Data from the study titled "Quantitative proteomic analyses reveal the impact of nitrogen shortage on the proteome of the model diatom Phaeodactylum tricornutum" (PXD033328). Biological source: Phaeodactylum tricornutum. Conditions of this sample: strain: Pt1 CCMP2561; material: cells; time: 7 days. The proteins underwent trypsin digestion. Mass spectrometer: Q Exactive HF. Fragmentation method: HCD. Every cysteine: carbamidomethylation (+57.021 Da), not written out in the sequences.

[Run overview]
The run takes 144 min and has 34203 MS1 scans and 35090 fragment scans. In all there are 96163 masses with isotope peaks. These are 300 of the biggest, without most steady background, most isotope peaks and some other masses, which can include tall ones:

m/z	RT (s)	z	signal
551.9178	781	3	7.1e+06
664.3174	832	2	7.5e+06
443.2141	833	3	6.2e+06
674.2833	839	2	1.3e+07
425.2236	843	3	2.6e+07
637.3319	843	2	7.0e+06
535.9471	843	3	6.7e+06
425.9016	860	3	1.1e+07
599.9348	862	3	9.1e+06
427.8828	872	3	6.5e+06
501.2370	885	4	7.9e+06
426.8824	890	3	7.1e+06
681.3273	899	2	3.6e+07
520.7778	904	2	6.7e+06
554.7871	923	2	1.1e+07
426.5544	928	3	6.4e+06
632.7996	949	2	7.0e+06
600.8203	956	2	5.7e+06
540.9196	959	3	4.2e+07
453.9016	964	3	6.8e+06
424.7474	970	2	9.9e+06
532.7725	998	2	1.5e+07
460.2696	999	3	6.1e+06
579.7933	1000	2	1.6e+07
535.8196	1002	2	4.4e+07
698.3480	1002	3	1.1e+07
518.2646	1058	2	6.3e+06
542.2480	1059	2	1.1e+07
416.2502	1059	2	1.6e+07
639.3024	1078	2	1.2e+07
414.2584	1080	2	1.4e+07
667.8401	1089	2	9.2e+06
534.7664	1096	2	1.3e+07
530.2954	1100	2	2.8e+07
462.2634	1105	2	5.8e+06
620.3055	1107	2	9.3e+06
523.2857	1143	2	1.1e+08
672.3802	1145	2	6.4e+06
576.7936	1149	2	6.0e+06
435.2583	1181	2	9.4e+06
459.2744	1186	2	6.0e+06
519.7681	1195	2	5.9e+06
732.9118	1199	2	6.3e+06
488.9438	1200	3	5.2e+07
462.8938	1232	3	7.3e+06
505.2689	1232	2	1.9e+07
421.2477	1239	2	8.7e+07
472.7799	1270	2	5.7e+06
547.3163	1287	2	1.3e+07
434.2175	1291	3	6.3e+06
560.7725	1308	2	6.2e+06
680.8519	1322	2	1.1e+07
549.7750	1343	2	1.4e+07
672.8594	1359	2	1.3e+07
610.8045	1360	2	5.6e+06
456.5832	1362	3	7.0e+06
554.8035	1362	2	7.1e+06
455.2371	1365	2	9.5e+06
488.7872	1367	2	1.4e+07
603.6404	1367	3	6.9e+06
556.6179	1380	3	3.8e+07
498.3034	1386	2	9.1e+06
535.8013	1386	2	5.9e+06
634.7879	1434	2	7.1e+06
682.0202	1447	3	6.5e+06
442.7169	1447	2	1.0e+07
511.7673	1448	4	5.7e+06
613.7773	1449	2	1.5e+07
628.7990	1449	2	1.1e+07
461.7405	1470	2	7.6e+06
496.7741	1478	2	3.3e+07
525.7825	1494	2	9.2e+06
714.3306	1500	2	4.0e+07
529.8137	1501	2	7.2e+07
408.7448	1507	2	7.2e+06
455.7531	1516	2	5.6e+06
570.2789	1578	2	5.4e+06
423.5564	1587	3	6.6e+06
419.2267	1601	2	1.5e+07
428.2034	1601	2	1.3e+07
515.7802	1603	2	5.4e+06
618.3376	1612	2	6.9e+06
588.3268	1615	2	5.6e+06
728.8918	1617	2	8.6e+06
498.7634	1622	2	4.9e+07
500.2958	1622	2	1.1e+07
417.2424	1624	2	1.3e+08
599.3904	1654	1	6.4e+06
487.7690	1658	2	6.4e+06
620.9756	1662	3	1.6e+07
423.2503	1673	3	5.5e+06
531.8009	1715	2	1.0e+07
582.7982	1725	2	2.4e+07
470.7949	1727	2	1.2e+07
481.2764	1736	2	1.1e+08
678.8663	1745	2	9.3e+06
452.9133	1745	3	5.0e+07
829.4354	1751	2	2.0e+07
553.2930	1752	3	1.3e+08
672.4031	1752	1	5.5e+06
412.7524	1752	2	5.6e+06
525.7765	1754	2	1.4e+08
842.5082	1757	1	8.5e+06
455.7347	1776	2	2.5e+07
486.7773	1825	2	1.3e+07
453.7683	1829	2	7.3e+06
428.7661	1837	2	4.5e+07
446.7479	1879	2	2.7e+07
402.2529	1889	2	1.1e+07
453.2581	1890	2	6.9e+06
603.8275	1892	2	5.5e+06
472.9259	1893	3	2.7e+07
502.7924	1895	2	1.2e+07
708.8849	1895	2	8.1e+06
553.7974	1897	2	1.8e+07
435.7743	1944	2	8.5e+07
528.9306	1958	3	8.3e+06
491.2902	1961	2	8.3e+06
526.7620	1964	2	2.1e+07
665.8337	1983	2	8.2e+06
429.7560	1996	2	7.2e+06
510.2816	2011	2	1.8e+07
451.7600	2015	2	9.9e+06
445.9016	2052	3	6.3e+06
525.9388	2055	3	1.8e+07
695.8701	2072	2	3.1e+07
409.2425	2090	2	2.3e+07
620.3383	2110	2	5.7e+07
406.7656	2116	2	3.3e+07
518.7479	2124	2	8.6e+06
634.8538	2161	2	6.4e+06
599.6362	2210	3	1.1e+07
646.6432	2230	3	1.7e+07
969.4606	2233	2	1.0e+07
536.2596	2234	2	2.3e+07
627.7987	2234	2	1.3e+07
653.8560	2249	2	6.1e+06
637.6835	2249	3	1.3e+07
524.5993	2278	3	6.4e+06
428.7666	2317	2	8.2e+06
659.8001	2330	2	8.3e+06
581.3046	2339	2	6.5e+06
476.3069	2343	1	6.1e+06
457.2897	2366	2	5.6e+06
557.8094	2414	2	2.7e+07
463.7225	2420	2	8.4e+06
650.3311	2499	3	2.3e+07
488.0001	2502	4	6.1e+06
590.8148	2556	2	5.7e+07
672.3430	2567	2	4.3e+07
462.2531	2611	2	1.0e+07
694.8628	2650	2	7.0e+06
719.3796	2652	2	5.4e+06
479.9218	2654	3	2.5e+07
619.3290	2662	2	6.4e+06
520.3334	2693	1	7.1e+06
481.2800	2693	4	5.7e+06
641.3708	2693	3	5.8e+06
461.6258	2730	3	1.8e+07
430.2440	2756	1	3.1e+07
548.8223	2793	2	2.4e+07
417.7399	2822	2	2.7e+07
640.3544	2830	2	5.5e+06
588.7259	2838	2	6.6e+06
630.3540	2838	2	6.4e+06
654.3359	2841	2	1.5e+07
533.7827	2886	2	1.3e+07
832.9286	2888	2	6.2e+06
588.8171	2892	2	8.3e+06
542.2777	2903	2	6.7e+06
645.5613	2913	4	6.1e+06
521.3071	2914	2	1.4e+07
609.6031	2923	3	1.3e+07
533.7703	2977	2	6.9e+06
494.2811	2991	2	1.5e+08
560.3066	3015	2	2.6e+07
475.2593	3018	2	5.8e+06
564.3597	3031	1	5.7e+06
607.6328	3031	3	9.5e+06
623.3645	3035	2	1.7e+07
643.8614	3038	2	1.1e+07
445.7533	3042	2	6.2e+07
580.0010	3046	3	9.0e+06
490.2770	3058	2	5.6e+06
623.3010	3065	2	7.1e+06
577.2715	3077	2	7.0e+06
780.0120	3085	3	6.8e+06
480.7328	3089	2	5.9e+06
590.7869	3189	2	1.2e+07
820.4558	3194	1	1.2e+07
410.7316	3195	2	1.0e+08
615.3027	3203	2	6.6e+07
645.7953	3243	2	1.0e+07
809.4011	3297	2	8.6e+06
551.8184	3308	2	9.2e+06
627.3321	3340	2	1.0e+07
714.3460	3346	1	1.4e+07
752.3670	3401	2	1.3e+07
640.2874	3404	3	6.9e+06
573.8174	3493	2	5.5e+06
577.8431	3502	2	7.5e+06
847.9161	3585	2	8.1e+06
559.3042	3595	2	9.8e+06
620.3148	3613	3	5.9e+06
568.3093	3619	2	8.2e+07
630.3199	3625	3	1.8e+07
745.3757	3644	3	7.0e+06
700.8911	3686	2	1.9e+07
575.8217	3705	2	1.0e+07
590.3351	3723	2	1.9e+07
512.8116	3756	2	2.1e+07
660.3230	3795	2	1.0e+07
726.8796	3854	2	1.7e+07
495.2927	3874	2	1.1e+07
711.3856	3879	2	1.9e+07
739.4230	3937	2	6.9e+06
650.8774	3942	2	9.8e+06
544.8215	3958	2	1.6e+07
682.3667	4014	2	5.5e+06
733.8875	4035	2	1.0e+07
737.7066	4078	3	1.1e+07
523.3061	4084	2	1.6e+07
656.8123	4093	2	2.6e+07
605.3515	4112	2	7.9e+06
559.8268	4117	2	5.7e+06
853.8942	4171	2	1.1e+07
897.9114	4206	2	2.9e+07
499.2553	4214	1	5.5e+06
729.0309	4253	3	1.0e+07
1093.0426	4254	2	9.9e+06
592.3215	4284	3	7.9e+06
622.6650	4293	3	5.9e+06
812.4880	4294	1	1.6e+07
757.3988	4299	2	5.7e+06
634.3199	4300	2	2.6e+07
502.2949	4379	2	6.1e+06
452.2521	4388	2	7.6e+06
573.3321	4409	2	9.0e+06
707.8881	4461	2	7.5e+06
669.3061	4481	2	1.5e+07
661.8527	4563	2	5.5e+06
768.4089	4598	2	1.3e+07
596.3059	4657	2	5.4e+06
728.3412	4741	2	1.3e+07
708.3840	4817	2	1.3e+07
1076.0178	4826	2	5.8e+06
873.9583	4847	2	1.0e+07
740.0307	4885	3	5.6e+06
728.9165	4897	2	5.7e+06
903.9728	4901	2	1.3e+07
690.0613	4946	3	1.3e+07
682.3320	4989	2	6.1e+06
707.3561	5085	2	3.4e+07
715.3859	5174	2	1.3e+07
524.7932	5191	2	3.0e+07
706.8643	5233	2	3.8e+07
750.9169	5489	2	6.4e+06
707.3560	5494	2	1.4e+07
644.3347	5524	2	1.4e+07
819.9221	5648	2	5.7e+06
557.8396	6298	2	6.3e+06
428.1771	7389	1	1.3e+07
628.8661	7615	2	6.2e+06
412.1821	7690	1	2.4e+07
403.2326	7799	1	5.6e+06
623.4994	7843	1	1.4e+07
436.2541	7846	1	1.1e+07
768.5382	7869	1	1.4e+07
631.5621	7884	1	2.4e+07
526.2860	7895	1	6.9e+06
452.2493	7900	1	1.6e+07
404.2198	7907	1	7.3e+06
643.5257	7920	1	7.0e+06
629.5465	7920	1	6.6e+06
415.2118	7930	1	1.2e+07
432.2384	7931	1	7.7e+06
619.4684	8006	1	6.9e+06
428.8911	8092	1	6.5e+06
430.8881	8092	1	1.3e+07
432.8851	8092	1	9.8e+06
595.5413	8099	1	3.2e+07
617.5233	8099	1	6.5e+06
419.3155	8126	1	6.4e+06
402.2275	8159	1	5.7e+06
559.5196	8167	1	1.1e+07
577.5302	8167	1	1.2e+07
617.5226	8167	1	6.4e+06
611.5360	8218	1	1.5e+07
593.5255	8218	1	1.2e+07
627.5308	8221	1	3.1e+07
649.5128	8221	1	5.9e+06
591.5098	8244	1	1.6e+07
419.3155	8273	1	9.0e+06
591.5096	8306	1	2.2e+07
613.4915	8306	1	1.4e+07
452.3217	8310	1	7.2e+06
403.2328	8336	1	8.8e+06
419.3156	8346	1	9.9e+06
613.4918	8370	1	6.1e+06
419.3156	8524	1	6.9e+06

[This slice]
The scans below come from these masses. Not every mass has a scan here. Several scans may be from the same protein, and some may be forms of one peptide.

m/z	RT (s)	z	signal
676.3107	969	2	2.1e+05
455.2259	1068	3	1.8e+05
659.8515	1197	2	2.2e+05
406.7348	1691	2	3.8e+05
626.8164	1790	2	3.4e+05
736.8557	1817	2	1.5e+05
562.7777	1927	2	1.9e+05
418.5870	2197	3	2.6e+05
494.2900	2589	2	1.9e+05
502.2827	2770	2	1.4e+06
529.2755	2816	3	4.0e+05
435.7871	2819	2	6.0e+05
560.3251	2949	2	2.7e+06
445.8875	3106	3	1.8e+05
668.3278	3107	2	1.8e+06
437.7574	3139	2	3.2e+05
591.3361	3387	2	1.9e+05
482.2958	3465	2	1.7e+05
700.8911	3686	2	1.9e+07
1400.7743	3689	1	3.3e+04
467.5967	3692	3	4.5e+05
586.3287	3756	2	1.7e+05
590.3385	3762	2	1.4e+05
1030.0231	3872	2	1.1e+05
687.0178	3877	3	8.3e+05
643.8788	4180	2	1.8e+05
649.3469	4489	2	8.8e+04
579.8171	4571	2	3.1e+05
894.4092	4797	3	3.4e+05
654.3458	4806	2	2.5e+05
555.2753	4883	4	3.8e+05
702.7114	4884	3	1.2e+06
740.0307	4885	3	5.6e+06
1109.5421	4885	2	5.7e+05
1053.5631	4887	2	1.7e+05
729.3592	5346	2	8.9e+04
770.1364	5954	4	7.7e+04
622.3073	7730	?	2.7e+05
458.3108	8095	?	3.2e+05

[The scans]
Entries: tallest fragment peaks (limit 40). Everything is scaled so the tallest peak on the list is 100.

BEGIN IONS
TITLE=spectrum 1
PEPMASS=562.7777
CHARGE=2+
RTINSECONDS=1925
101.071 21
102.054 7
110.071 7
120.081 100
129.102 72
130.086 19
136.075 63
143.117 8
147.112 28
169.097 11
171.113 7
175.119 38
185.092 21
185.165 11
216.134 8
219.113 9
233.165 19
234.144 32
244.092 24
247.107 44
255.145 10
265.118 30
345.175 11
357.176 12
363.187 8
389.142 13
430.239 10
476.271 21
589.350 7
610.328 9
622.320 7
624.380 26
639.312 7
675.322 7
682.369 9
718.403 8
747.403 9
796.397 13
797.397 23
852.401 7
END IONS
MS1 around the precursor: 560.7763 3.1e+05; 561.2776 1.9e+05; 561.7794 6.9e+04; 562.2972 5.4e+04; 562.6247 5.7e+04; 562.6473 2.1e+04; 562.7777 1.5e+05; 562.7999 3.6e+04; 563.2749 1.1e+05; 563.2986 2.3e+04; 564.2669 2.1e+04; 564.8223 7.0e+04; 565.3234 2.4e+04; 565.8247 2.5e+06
Sequence: EYNELLESK (prob. 0.99)
Ions assigned:
102.054: a1
129.102: y1-H2O
130.086: y1-NH3
136.075: imm. Y
147.112: y1
216.134: y2-H2O
234.144: y2
265.118: a2
345.175: y3-H2O
357.176: internal NEL
363.187: y3
389.142: b3-H2O
476.271: y4
589.350: y5
718.403: y6

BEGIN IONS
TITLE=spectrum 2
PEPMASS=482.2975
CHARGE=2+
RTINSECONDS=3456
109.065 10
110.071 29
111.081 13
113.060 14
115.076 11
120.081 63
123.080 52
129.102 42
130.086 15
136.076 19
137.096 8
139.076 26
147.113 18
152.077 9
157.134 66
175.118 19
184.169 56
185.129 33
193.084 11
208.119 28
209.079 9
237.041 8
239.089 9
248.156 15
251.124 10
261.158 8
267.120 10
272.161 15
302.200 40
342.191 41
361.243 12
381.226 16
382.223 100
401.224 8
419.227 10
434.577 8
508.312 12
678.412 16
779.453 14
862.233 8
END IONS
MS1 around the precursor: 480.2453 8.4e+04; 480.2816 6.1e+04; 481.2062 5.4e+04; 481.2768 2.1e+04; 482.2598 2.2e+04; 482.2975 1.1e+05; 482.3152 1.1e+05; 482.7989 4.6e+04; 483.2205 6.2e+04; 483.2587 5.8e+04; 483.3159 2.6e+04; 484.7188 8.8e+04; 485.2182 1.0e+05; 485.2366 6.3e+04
Sequence: LATGIFLTK (prob. 0.99)
Ions assigned:
120.081: imm. F
129.102: y1-H2O
130.086: y1-NH3
147.113: y1
157.134: a2
185.129: b2
248.156: y2
272.161: internal TGI
302.200: y5-H2O++
361.243: y3
381.226: y7-H2O++
419.227: internal TGIF
508.312: y4
678.412: y6
779.453: y7

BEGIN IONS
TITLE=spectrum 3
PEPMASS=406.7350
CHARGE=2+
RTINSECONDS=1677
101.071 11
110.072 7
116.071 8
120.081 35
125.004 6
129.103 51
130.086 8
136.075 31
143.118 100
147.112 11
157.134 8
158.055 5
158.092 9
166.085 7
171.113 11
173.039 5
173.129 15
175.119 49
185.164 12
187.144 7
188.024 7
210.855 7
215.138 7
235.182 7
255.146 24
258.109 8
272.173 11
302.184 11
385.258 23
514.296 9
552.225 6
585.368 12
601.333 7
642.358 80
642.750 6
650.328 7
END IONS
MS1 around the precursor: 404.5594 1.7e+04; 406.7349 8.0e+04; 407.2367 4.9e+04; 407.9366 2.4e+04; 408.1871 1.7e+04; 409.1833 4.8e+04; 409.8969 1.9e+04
Sequence: GIGAEIPR (prob. 0.99)
Ions assigned:
143.118: a2
158.092: y1-NH3
171.113: b2
175.119: y1
255.146: y2-NH3
258.109: internal GAE
272.173: y2
385.258: y3
514.296: y4
642.358: y6

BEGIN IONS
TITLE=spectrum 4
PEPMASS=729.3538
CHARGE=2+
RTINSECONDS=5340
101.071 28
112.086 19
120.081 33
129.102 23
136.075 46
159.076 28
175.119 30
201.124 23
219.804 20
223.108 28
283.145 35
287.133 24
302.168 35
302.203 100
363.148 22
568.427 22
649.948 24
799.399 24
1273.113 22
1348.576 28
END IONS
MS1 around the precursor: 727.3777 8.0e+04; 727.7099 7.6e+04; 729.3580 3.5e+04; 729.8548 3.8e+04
Sequence: no peptide assigned

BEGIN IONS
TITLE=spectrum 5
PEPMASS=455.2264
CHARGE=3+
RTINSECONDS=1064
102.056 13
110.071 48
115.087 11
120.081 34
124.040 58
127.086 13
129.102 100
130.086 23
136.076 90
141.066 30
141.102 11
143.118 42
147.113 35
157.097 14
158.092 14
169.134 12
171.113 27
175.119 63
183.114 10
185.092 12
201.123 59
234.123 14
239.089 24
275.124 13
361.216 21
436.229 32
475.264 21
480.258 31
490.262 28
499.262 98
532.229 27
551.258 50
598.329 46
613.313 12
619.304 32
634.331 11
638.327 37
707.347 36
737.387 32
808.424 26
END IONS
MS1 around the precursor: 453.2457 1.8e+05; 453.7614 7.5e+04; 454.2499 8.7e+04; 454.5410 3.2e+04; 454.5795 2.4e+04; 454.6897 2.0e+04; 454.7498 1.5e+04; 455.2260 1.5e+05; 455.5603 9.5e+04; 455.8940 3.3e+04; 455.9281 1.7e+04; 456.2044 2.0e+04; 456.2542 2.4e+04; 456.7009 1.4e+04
Sequence: RNLDVM[Oxidation]EEVSR (prob. 0.99)
Ions assigned:
102.056: imm. E
158.092: y1-NH3
175.119: y1
361.216: y3
490.262: y4
499.262: b4
598.329: b5
619.304: y5

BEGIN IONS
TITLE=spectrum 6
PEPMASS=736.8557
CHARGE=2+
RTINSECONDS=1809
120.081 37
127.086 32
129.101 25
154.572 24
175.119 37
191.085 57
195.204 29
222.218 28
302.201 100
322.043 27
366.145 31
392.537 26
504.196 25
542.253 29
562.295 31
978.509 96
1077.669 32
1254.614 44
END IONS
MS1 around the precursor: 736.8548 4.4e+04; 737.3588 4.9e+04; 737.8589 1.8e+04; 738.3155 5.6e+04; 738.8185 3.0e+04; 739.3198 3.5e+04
Sequence: M[Oxidation]AFETTTITTGQR (prob. 0.90)
Ions assigned:
120.081: imm. F
175.119: y1
191.085: a2
366.145: b3
562.295: y5
978.509: y9
1254.614: y11

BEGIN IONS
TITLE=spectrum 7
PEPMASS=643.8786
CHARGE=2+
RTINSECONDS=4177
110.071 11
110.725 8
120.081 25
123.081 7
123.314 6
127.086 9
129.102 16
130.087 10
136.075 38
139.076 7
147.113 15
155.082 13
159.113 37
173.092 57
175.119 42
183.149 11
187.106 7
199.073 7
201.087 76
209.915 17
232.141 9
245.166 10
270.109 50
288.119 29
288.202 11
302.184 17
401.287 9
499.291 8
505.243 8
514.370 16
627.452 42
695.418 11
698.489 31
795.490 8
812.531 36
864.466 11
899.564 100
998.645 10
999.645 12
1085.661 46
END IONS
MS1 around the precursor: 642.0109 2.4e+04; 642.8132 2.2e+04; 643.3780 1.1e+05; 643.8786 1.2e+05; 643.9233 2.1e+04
Sequence: no peptide assigned

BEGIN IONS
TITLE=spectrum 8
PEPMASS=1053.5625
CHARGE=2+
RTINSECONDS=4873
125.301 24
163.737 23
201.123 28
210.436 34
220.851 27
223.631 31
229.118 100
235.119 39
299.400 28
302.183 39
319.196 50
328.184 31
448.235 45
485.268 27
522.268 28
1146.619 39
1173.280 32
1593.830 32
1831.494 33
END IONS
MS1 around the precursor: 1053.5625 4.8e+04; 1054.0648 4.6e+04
Sequence: DIVNAPHNVLNSLSLAETAK (prob. 0.90)
Ions assigned:
201.123: a2
229.118: b2
319.196: y3
328.184: b3
448.235: y4
1146.619: y11
1593.830: y15

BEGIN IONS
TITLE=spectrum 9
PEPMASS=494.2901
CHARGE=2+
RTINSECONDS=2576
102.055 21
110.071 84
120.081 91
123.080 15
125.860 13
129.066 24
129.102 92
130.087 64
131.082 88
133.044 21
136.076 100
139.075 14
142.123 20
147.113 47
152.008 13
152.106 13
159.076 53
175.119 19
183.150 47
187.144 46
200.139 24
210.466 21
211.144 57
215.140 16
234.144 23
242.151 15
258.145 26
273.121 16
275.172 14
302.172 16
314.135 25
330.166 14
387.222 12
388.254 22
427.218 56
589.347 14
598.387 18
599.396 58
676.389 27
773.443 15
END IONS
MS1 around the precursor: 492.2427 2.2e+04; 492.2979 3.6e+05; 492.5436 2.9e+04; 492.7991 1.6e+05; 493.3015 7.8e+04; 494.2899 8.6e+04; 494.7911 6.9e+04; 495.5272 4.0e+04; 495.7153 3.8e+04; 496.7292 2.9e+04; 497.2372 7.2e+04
Sequence: LTPSELISK (prob. 0.99)
Ions assigned:
102.055: imm. E
129.102: y1-H2O
130.087: y1-NH3
147.113: y1
187.144: a2
215.140: b2
234.144: y2
387.222: y7++
676.389: y6
773.443: y7

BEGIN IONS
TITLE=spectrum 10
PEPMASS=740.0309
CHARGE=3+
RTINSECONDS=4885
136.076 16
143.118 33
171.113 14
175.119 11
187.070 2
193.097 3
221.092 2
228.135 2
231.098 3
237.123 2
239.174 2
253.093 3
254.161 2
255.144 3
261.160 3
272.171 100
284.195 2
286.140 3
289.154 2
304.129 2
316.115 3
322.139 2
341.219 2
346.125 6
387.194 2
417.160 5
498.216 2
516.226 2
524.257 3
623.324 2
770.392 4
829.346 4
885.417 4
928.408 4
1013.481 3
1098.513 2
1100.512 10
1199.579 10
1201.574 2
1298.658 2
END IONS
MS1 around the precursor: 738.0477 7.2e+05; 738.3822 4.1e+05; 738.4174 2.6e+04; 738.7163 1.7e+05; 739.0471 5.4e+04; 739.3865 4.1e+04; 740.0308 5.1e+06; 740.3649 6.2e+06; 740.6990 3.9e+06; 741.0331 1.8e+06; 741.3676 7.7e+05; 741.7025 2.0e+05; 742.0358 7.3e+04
Sequence: GILGYTEDAVVSQDFVHDPR (prob. 0.99)
Ions assigned:
136.076: imm. Y
143.118: a2
171.113: b2
175.119: y1
187.070: internal DA
193.097: internal GY-CO
221.092: internal GY
231.098: internal TE
253.093: internal HD
254.161: y2-H2O
255.144: y2-NH3
272.171: y2
284.195: b3
286.140: internal DAV
304.129: internal GYT-H2O
316.115: internal EDA
322.139: internal GYT
341.219: b4
346.125: internal TED
387.194: y3
417.160: internal TEDA
524.257: y4
623.324: y5
770.392: y6
885.417: y7
1013.481: y8
1100.512: y9
1199.579: y10
1298.658: y11

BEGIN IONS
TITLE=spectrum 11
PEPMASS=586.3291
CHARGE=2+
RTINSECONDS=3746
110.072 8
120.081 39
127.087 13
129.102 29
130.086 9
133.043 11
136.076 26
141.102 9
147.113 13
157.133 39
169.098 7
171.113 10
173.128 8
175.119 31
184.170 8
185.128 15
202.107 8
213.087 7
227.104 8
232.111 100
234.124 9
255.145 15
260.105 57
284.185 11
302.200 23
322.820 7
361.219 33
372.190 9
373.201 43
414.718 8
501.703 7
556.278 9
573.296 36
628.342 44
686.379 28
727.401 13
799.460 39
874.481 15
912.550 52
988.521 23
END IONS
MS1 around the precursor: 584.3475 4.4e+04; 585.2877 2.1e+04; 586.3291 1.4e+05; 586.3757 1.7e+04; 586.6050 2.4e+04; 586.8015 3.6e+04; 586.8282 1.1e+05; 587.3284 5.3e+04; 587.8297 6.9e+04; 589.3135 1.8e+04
Sequence: CVIILPDSVR (prob. 0.99)
Ions assigned:
133.043: a1
175.119: y1
213.087: internal PD
232.111: a2
260.105: b2
361.219: y3
556.278: y5-NH3
573.296: y5
686.379: y6
799.460: y7
912.550: y8

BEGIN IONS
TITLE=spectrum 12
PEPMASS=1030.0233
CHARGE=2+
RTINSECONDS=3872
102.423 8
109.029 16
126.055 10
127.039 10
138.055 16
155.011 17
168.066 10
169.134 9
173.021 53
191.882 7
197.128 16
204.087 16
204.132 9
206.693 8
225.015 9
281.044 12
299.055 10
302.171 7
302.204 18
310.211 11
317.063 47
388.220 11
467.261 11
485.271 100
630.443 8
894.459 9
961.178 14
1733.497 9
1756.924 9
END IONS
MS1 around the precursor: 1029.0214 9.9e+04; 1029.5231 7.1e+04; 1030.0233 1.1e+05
Sequence: GSETPPQFIHLTYTPPSGK picked at isotope +2 (prob. 0.60) or something unlisted (prob. 0.40)
Ions assigned:
204.132: y2
388.220: y4
467.261: y5-H2O
485.271: y5

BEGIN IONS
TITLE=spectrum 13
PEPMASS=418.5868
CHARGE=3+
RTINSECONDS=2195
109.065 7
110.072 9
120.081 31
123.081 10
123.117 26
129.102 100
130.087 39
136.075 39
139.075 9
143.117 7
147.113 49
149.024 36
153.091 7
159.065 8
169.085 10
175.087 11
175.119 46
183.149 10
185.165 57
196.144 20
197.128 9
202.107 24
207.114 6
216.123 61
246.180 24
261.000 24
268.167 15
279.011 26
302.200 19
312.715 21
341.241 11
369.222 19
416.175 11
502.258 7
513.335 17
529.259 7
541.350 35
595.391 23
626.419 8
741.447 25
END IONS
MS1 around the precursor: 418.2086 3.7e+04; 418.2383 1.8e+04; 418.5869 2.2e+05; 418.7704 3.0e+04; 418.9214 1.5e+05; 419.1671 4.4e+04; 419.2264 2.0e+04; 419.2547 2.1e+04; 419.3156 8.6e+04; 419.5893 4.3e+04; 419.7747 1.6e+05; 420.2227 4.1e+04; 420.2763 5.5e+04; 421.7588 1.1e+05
Sequence: VIGDKDLGPIVK (prob. 0.90)
Ions assigned:
129.102: y1-H2O
130.087: y1-NH3
147.113: y1
185.165: a2
246.180: y2
268.167: internal LGP
416.175: internal GDKD
513.335: y5
626.419: y6
741.447: y7

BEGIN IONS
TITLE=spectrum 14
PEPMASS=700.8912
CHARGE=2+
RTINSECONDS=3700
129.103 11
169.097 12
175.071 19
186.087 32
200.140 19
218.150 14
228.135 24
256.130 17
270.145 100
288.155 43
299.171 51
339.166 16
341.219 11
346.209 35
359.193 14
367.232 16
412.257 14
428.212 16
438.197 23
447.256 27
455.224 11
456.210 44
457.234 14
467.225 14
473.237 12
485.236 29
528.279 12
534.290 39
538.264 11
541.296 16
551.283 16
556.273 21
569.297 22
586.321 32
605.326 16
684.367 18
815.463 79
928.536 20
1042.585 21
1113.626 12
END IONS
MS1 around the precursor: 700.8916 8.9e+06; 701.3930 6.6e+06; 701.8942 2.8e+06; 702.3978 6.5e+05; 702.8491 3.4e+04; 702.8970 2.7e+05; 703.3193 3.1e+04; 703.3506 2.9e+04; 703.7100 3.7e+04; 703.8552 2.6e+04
Sequence: SSLANLIPASTGAAK (prob. 0.98)
Ions assigned:
129.103: y1-H2O
169.097: internal PA
175.071: b2
186.087: internal AN
200.140: y2-H2O
218.150: y2
228.135: internal NL
256.130: internal PAS
270.145: b3-H2O
288.155: b3
299.171: internal LAN
341.219: internal NLI
346.209: y4
359.193: b4
412.257: internal LANL
447.256: y5
455.224: b5-H2O
456.210: b5-NH3
473.237: b5
485.236: internal PASTGA
534.290: y6
569.297: b6-NH3
586.321: b6
605.326: y7
684.367: y8-H2O
815.463: y9
1042.585: y11
1113.626: y12

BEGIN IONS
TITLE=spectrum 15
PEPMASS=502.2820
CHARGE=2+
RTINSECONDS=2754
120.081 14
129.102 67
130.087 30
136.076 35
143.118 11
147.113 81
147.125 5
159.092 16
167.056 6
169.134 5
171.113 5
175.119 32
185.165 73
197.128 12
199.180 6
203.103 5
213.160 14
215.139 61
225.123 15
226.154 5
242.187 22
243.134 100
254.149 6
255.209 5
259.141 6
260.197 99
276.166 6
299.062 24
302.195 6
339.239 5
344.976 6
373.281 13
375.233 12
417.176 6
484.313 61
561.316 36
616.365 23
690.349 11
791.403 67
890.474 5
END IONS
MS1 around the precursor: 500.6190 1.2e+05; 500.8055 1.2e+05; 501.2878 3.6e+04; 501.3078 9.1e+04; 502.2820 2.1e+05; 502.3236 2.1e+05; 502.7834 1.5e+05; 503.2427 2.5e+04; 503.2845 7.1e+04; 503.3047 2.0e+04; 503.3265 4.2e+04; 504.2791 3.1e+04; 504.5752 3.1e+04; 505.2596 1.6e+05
Sequence: LVTEWVTR (prob. 0.99)
Ions assigned:
159.092: imm. W
175.119: y1
185.165: a2
213.160: b2
259.141: y2-NH3
276.166: y2
375.233: y3
417.176: internal TEW
561.316: y4
690.349: y5
791.403: y6
890.474: y7

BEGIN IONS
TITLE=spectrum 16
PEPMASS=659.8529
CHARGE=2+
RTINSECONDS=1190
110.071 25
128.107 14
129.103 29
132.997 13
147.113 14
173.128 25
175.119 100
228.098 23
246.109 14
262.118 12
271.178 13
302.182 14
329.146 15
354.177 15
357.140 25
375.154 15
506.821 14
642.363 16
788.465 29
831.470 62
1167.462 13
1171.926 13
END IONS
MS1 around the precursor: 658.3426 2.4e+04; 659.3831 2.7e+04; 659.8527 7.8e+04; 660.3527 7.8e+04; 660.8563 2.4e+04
Sequence: unassigned

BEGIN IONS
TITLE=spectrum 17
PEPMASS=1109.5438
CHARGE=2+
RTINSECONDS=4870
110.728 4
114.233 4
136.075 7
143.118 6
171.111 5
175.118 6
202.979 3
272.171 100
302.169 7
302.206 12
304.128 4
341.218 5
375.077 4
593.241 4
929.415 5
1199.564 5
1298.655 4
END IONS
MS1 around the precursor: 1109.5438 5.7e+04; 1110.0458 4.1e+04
The same neutral mass as scan 10, at another charge and at about the same time. Recurring here: that scan's b2, b4, y1, y2, y10 and y11.
Sequence: GILGYTEDAVVSQDFVHDPR (prob. 0.90)
Ions assigned:
136.075: imm. Y
143.118: a2
171.111: b2
175.118: y1
272.171: y2
341.218: b4
1199.564: y10
1298.655: y11

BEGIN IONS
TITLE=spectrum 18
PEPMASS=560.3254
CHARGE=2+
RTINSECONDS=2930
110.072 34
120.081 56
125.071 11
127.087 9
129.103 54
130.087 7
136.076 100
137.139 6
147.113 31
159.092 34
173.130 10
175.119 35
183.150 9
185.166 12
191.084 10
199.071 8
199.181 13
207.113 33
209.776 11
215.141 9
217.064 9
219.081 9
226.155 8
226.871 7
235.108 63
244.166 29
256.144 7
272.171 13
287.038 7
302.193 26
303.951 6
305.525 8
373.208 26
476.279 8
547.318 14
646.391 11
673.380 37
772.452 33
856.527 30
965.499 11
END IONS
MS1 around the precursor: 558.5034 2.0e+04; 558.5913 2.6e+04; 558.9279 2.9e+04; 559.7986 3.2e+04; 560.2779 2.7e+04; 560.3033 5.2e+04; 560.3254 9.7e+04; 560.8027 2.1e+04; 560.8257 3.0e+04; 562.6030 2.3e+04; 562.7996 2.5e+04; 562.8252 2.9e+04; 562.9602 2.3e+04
Sequence: YAIVGLGTTPK (prob. 0.99)
Ions assigned:
129.103: y1-H2O
130.087: y1-NH3
136.076: imm. Y
147.113: y1
207.113: a2
226.155: y2-H2O
235.108: b2
244.166: y2
373.208: internal LGTT
673.380: y7
772.452: y8
Likely interfering peptide: M[Oxidation]DPLVASLTR (2+), giving y1 175.119, y4 476.279, y5 547.318, y6 646.391, y8 856.527

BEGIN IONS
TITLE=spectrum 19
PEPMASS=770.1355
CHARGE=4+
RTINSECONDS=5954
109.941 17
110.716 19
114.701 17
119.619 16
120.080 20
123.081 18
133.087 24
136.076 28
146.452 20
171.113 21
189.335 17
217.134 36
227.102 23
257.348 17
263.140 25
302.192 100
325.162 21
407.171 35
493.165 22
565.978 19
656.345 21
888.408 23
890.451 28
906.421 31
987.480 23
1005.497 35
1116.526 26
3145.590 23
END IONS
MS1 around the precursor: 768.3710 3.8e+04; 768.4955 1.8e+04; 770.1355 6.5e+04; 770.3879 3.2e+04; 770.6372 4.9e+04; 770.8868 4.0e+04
Sequence: AALEHPDATVVAVNDPFLTPEYAAYQFK (prob. 0.60) or something unlisted (prob. 0.40)
Ions assigned:
120.080: imm. F
136.076: imm. Y
656.345: y5
888.408: b9-H2O
890.451: y7
906.421: b9
987.480: y17++
1005.497: b10
1116.526: y9

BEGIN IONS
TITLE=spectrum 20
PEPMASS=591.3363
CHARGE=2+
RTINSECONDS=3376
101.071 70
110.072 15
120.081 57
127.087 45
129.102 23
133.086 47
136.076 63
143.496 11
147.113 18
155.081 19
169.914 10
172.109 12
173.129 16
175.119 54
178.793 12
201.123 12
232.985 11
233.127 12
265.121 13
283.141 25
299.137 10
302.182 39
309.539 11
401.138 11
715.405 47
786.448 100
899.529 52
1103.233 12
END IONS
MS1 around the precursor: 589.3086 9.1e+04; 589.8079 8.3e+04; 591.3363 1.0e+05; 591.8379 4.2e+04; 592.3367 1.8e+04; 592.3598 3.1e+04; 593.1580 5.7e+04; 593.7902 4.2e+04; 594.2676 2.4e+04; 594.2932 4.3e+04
Sequence: GPQIAQELGIR (prob. 0.99)
Ions assigned:
101.071: imm. Q
127.087: a2
155.081: b2
175.119: y1
283.141: b3
715.405: y6
786.448: y7
899.529: y8

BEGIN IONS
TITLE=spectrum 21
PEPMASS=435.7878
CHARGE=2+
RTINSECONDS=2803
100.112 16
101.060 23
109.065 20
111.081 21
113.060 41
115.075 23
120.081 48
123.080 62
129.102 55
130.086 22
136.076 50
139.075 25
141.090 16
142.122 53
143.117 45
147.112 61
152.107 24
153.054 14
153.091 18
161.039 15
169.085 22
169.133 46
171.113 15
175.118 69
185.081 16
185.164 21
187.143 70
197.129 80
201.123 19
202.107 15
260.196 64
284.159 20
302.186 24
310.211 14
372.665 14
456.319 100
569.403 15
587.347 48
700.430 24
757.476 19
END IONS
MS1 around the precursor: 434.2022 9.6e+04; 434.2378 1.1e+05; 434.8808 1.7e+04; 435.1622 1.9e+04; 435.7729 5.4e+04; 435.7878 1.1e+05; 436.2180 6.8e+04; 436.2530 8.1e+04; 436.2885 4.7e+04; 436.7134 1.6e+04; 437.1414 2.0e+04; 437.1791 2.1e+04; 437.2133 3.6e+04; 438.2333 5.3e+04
Sequence: LTSLPVIK (prob. 0.99)
Ions assigned:
129.102: y1-H2O
130.086: y1-NH3
147.112: y1
187.143: a2
197.129: b2-H2O
260.196: y2
284.159: b3-H2O
310.211: internal LPV
456.319: y4
569.403: y5
757.476: y7

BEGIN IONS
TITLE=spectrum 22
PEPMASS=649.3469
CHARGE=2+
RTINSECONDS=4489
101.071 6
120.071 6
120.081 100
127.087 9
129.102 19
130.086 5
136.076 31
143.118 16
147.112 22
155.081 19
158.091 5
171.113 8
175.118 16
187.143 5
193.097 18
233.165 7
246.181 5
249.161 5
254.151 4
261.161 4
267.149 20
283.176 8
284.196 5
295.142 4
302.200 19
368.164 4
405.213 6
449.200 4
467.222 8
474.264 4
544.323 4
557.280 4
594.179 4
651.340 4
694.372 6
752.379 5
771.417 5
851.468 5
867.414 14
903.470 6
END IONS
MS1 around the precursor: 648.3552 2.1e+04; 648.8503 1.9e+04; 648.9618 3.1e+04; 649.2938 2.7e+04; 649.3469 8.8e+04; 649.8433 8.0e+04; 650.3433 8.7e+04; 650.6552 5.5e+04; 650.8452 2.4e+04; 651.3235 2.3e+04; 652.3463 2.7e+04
Sequence: GLLFDTGGYNIK (prob. 0.90)
Ions assigned:
120.081: imm. F
129.102: y1-H2O
130.086: y1-NH3
136.076: imm. Y
143.118: a2
147.112: y1
171.113: b2
284.196: b3
651.340: y6
752.379: y7
867.414: y8

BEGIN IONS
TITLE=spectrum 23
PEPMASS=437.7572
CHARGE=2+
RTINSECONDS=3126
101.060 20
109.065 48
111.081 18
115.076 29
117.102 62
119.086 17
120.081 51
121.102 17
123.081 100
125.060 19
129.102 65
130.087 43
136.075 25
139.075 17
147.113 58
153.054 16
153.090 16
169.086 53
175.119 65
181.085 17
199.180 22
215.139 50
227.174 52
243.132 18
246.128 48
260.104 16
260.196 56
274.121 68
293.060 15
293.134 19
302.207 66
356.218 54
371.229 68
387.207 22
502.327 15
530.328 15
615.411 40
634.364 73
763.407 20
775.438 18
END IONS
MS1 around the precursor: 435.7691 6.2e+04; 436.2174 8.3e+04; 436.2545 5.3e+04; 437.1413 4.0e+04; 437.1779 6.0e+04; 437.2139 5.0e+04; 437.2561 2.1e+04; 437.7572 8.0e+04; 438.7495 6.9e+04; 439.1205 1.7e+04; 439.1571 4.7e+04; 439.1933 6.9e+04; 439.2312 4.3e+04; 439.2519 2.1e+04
Sequence: VCLIELK (prob. 0.98)
Ions assigned:
129.102: y1-H2O
130.087: y1-NH3
147.113: y1
260.104: b2
260.196: y2
356.218: internal LIE
371.229: y3-H2O
387.207: internal CLI
502.327: y4
615.411: y5
775.438: y6

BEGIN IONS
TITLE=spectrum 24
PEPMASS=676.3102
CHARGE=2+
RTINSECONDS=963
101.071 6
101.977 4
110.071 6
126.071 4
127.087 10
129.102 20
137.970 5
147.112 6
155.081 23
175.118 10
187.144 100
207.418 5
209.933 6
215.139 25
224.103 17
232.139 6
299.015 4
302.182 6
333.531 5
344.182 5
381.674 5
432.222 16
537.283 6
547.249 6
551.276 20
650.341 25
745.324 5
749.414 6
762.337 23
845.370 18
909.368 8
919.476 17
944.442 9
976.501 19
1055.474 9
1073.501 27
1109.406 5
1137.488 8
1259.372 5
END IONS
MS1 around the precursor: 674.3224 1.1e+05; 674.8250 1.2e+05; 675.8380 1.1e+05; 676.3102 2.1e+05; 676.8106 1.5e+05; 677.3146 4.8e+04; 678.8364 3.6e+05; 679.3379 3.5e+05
Sequence: TIEVM[Oxidation]NTDAEGR (prob. 0.99)
Ions assigned:
175.118: y1
187.144: a2
215.139: b2
232.139: y2
344.182: b3
381.674: y7++
432.222: y4
547.249: y5
745.324: y7-NH3
762.337: y7
845.370: y8-CH4SO
909.368: y8
944.442: y9-CH4SO
1137.488: y10

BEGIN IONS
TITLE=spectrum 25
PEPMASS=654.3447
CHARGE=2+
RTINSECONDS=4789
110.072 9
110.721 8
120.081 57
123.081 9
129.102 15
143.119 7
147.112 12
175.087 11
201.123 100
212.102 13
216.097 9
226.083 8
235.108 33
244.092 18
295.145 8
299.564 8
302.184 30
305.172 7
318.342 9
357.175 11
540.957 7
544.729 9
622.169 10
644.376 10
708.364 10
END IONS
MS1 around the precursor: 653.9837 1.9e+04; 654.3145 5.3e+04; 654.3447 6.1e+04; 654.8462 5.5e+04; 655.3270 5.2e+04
Sequence: none found

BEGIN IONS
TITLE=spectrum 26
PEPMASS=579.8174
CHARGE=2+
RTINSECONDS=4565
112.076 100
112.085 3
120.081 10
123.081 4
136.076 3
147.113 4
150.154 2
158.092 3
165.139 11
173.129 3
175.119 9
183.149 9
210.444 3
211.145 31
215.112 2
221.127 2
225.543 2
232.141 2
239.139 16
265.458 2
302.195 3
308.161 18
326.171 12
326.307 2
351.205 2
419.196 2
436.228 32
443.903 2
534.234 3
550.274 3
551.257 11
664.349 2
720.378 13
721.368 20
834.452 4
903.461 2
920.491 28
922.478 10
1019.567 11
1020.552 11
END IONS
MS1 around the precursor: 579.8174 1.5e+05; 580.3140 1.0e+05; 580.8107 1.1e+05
Sequence: [Acetyl]-PVSLGINGFGR (prob. 0.99)
Ions assigned:
112.076: a1
120.081: imm. F
158.092: y1-NH3
175.119: y1
211.145: a2
215.112: y2-NH3
221.127: b2-H2O
232.141: y2
239.139: b2
308.161: b3-H2O
326.171: b3
436.228: y4
550.274: y5
720.378: y7
903.461: y9-NH3
920.491: y9
1019.567: y10

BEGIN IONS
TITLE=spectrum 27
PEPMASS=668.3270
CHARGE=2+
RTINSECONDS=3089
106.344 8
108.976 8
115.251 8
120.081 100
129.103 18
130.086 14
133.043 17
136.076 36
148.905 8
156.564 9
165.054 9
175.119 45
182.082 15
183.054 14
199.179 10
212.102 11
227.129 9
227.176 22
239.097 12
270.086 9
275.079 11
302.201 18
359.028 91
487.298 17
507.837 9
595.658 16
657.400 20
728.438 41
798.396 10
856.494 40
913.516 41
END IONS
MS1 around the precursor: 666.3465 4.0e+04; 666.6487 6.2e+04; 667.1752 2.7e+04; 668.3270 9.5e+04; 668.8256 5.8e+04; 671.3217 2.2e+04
Sequence: FDCGGAAAVLGAAR (prob. 0.90)
Ions assigned:
120.081: imm. F
133.043: imm. C(cam)
175.119: y1
275.079: internal CGG
487.298: y5
657.400: y7
728.438: y8
856.494: y10
913.516: y11

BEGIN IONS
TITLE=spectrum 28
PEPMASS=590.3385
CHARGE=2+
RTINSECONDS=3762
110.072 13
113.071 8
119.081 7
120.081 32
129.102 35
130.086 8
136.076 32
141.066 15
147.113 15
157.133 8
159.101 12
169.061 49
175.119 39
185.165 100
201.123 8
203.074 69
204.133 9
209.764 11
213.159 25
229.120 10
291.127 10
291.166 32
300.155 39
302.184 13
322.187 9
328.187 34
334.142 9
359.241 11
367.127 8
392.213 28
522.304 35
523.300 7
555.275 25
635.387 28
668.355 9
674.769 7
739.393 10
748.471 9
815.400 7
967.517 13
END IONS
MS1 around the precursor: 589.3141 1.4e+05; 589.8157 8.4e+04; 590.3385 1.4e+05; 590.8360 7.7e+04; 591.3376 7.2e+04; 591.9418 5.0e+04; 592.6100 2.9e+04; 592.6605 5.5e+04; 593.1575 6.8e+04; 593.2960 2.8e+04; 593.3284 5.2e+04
Sequence: LVDLAIYTSGK (prob. 0.90)
Ions assigned:
129.102: y1-H2O
130.086: y1-NH3
136.076: imm. Y
147.113: y1
185.165: a2
201.123: internal DL-CO
204.133: y2
213.159: b2
229.120: internal DL
291.166: y3
300.155: internal DLA
328.187: b3
392.213: y4
555.275: y5
668.355: y6
739.393: y7
967.517: y9

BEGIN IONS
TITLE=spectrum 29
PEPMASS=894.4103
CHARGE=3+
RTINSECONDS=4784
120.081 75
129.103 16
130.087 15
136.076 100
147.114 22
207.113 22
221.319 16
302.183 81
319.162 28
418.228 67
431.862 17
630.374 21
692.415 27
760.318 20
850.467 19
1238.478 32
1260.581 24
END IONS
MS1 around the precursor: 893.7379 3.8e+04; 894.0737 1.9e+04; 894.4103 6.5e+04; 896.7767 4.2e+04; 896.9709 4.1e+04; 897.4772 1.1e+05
Sequence: YDSVHGTYAEDVSFEEGYLVVGDK picked at isotope +2 (prob. 0.90)
Ions assigned:
120.081: imm. F
129.103: y1-H2O
130.087: y1-NH3
136.076: imm. Y
147.114: y1
319.162: y3
418.228: y4
630.374: y6
760.318: b7
850.467: y8
1238.478: b11

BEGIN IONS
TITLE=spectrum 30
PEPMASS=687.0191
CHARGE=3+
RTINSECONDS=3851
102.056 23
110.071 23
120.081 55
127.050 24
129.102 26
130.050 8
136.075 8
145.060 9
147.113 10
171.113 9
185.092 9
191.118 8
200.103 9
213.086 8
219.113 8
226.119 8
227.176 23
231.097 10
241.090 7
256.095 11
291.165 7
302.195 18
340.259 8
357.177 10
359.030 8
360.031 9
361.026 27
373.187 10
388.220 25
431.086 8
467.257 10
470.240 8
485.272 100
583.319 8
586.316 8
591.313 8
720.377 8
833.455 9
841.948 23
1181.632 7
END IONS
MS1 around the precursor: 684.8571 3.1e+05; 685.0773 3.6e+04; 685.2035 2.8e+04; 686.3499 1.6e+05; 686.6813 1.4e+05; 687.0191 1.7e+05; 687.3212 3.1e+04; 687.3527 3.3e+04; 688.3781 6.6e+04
Sequence: GSETPPQFIHLTYTPPSGK picked at isotope +2 (prob. 0.90)
Ions assigned:
102.056: imm. E
110.071: imm. H
120.081: imm. F
127.050: b2-H2O
129.102: y1-H2O
136.075: imm. Y
145.060: b2
147.113: y1
185.092: internal PS
213.086: internal ET-H2O
226.119: internal PQ
231.097: internal ET
256.095: b3-H2O
291.165: y3
373.187: internal PQF
388.220: y4
467.257: y5-H2O
470.240: internal PPQF
485.272: y5
586.316: y6
720.377: internal PPQFIH
841.948: y15++

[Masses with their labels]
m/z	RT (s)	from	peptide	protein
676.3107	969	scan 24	TIEVM[Oxidation]NTDAEGR	Cytosol aminopeptidase domain-containing protein (A0A8J9XCY1)
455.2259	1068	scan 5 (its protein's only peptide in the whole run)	RNLDVM[Oxidation]EEVSR	Nucleolar protein 56 (A0A8J9X636) (rests on one peptide)
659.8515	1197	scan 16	unknown	-
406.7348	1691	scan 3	GIGAEIPR	Uncharacterized protein (B7G5H8)
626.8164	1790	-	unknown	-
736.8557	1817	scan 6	M[Oxidation]AFETTTITTGQR	Uncharacterized protein (A0A8J9WZ15)
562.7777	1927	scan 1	EYNELLESK	Cytosol aminopeptidase domain-containing protein (A0A8J9XCY1)
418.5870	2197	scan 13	VIGDKDLGPIVK	nad11-a
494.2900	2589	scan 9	LTPSELISK	Uncharacterized protein (A0A8J9WZ15)
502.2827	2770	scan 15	LVTEWVTR	Cytosol aminopeptidase domain-containing protein (A0A8J9XCY1)
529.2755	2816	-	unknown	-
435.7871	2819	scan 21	LTSLPVIK	Uncharacterized protein (B7G5H8)
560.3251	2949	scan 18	YAIVGLGTTPK	Cytosol aminopeptidase domain-containing protein (A0A8J9XCY1)
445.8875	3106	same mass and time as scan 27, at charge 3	FDCGGAAAVLGAAR	Cytosol aminopeptidase domain-containing protein (A0A8J9XCY1)
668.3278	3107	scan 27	FDCGGAAAVLGAAR	Cytosol aminopeptidase domain-containing protein (A0A8J9XCY1)
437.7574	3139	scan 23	VCLIELK	nad11-a
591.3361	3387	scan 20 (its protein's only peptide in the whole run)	GPQIAQELGIR	DUF6824 domain-containing protein (B7GE84) (rests on one peptide)
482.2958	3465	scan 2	LATGIFLTK	Cytosol aminopeptidase domain-containing protein (A0A8J9XCY1)
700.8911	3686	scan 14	SSLANLIPASTGAAK	GapC2a
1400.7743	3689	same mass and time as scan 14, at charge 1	SSLANLIPASTGAAK	GapC2a
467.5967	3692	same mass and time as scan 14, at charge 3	SSLANLIPASTGAAK	GapC2a
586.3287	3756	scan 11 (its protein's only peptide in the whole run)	CVIILPDSVR	Cbs (rests on one peptide)
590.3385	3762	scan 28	LVDLAIYTSGK	GapC2a
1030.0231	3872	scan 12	GSETPPQFIHLTYTPPSGK picked at isotope +2 (uncertain)	Cytosol aminopeptidase domain-containing protein (A0A8J9XCY1), if the peptide is right
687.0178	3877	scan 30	GSETPPQFIHLTYTPPSGK picked at isotope +2	Cytosol aminopeptidase domain-containing protein (A0A8J9XCY1)
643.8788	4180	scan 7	unknown	-
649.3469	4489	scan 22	GLLFDTGGYNIK	Cytosol aminopeptidase domain-containing protein (A0A8J9XCY1)
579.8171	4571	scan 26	[Acetyl]-PVSLGINGFGR	GapC2a
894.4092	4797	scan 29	YDSVHGTYAEDVSFEEGYLVVGDK picked at isotope +2	GapC2a
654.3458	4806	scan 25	unknown	-
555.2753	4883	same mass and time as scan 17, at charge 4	GILGYTEDAVVSQDFVHDPR	GapC2a
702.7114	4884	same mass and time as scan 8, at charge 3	DIVNAPHNVLNSLSLAETAK	Cytosol aminopeptidase domain-containing protein (A0A8J9XCY1)
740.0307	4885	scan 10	GILGYTEDAVVSQDFVHDPR	GapC2a
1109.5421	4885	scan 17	GILGYTEDAVVSQDFVHDPR	GapC2a
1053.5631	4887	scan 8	DIVNAPHNVLNSLSLAETAK	Cytosol aminopeptidase domain-containing protein (A0A8J9XCY1)
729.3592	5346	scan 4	unknown	-
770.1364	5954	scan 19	AALEHPDATVVAVNDPFLTPEYAAYQFK (uncertain)	GapC2a, if the peptide is right
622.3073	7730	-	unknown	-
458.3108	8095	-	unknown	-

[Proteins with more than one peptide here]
- Scans 1, 2, 8, 15, 18, 22, 24, 27 and 30: 9 peptides of Cytosol aminopeptidase domain-containing protein (PTTT1_LOCUS52134, A0A8J9XCY1). These scans cover residues 7-17, 120-148, 182-200, 211-222, 231-244, 285-296, 366-374 and 428-435 of its 435 residues. Scan 12 may belong here too.
- Scans 3 and 21: 2 peptides of Uncharacterized protein (PHATRDRAFT_38299, B7G5H8). These scans cover residues 38-45 and 290-297 of its 423 residues.
- Scans 6 and 9: 2 peptides of Uncharacterized protein (PTTT1_LOCUS260, A0A8J9WZ15). These scans cover residues 165-173 and 200-212 of its 450 residues.
- Scans 10, 14, 17, 26, 28 and 29: 5 peptides of Glyceraldehyde-3-phosphate dehydrogenase (GapC2a, B7G6K6). These scans cover residues 2-12, 48-71, 201-215, 272-291 and 324-334 of its 334 residues. Scan 19 may belong here too.
- Scans 13 and 23: 2 peptides of Complex I-75kD (nad11-a, F1DGQ2). These scans cover residues 41-47 and 126-137 of its 205 residues.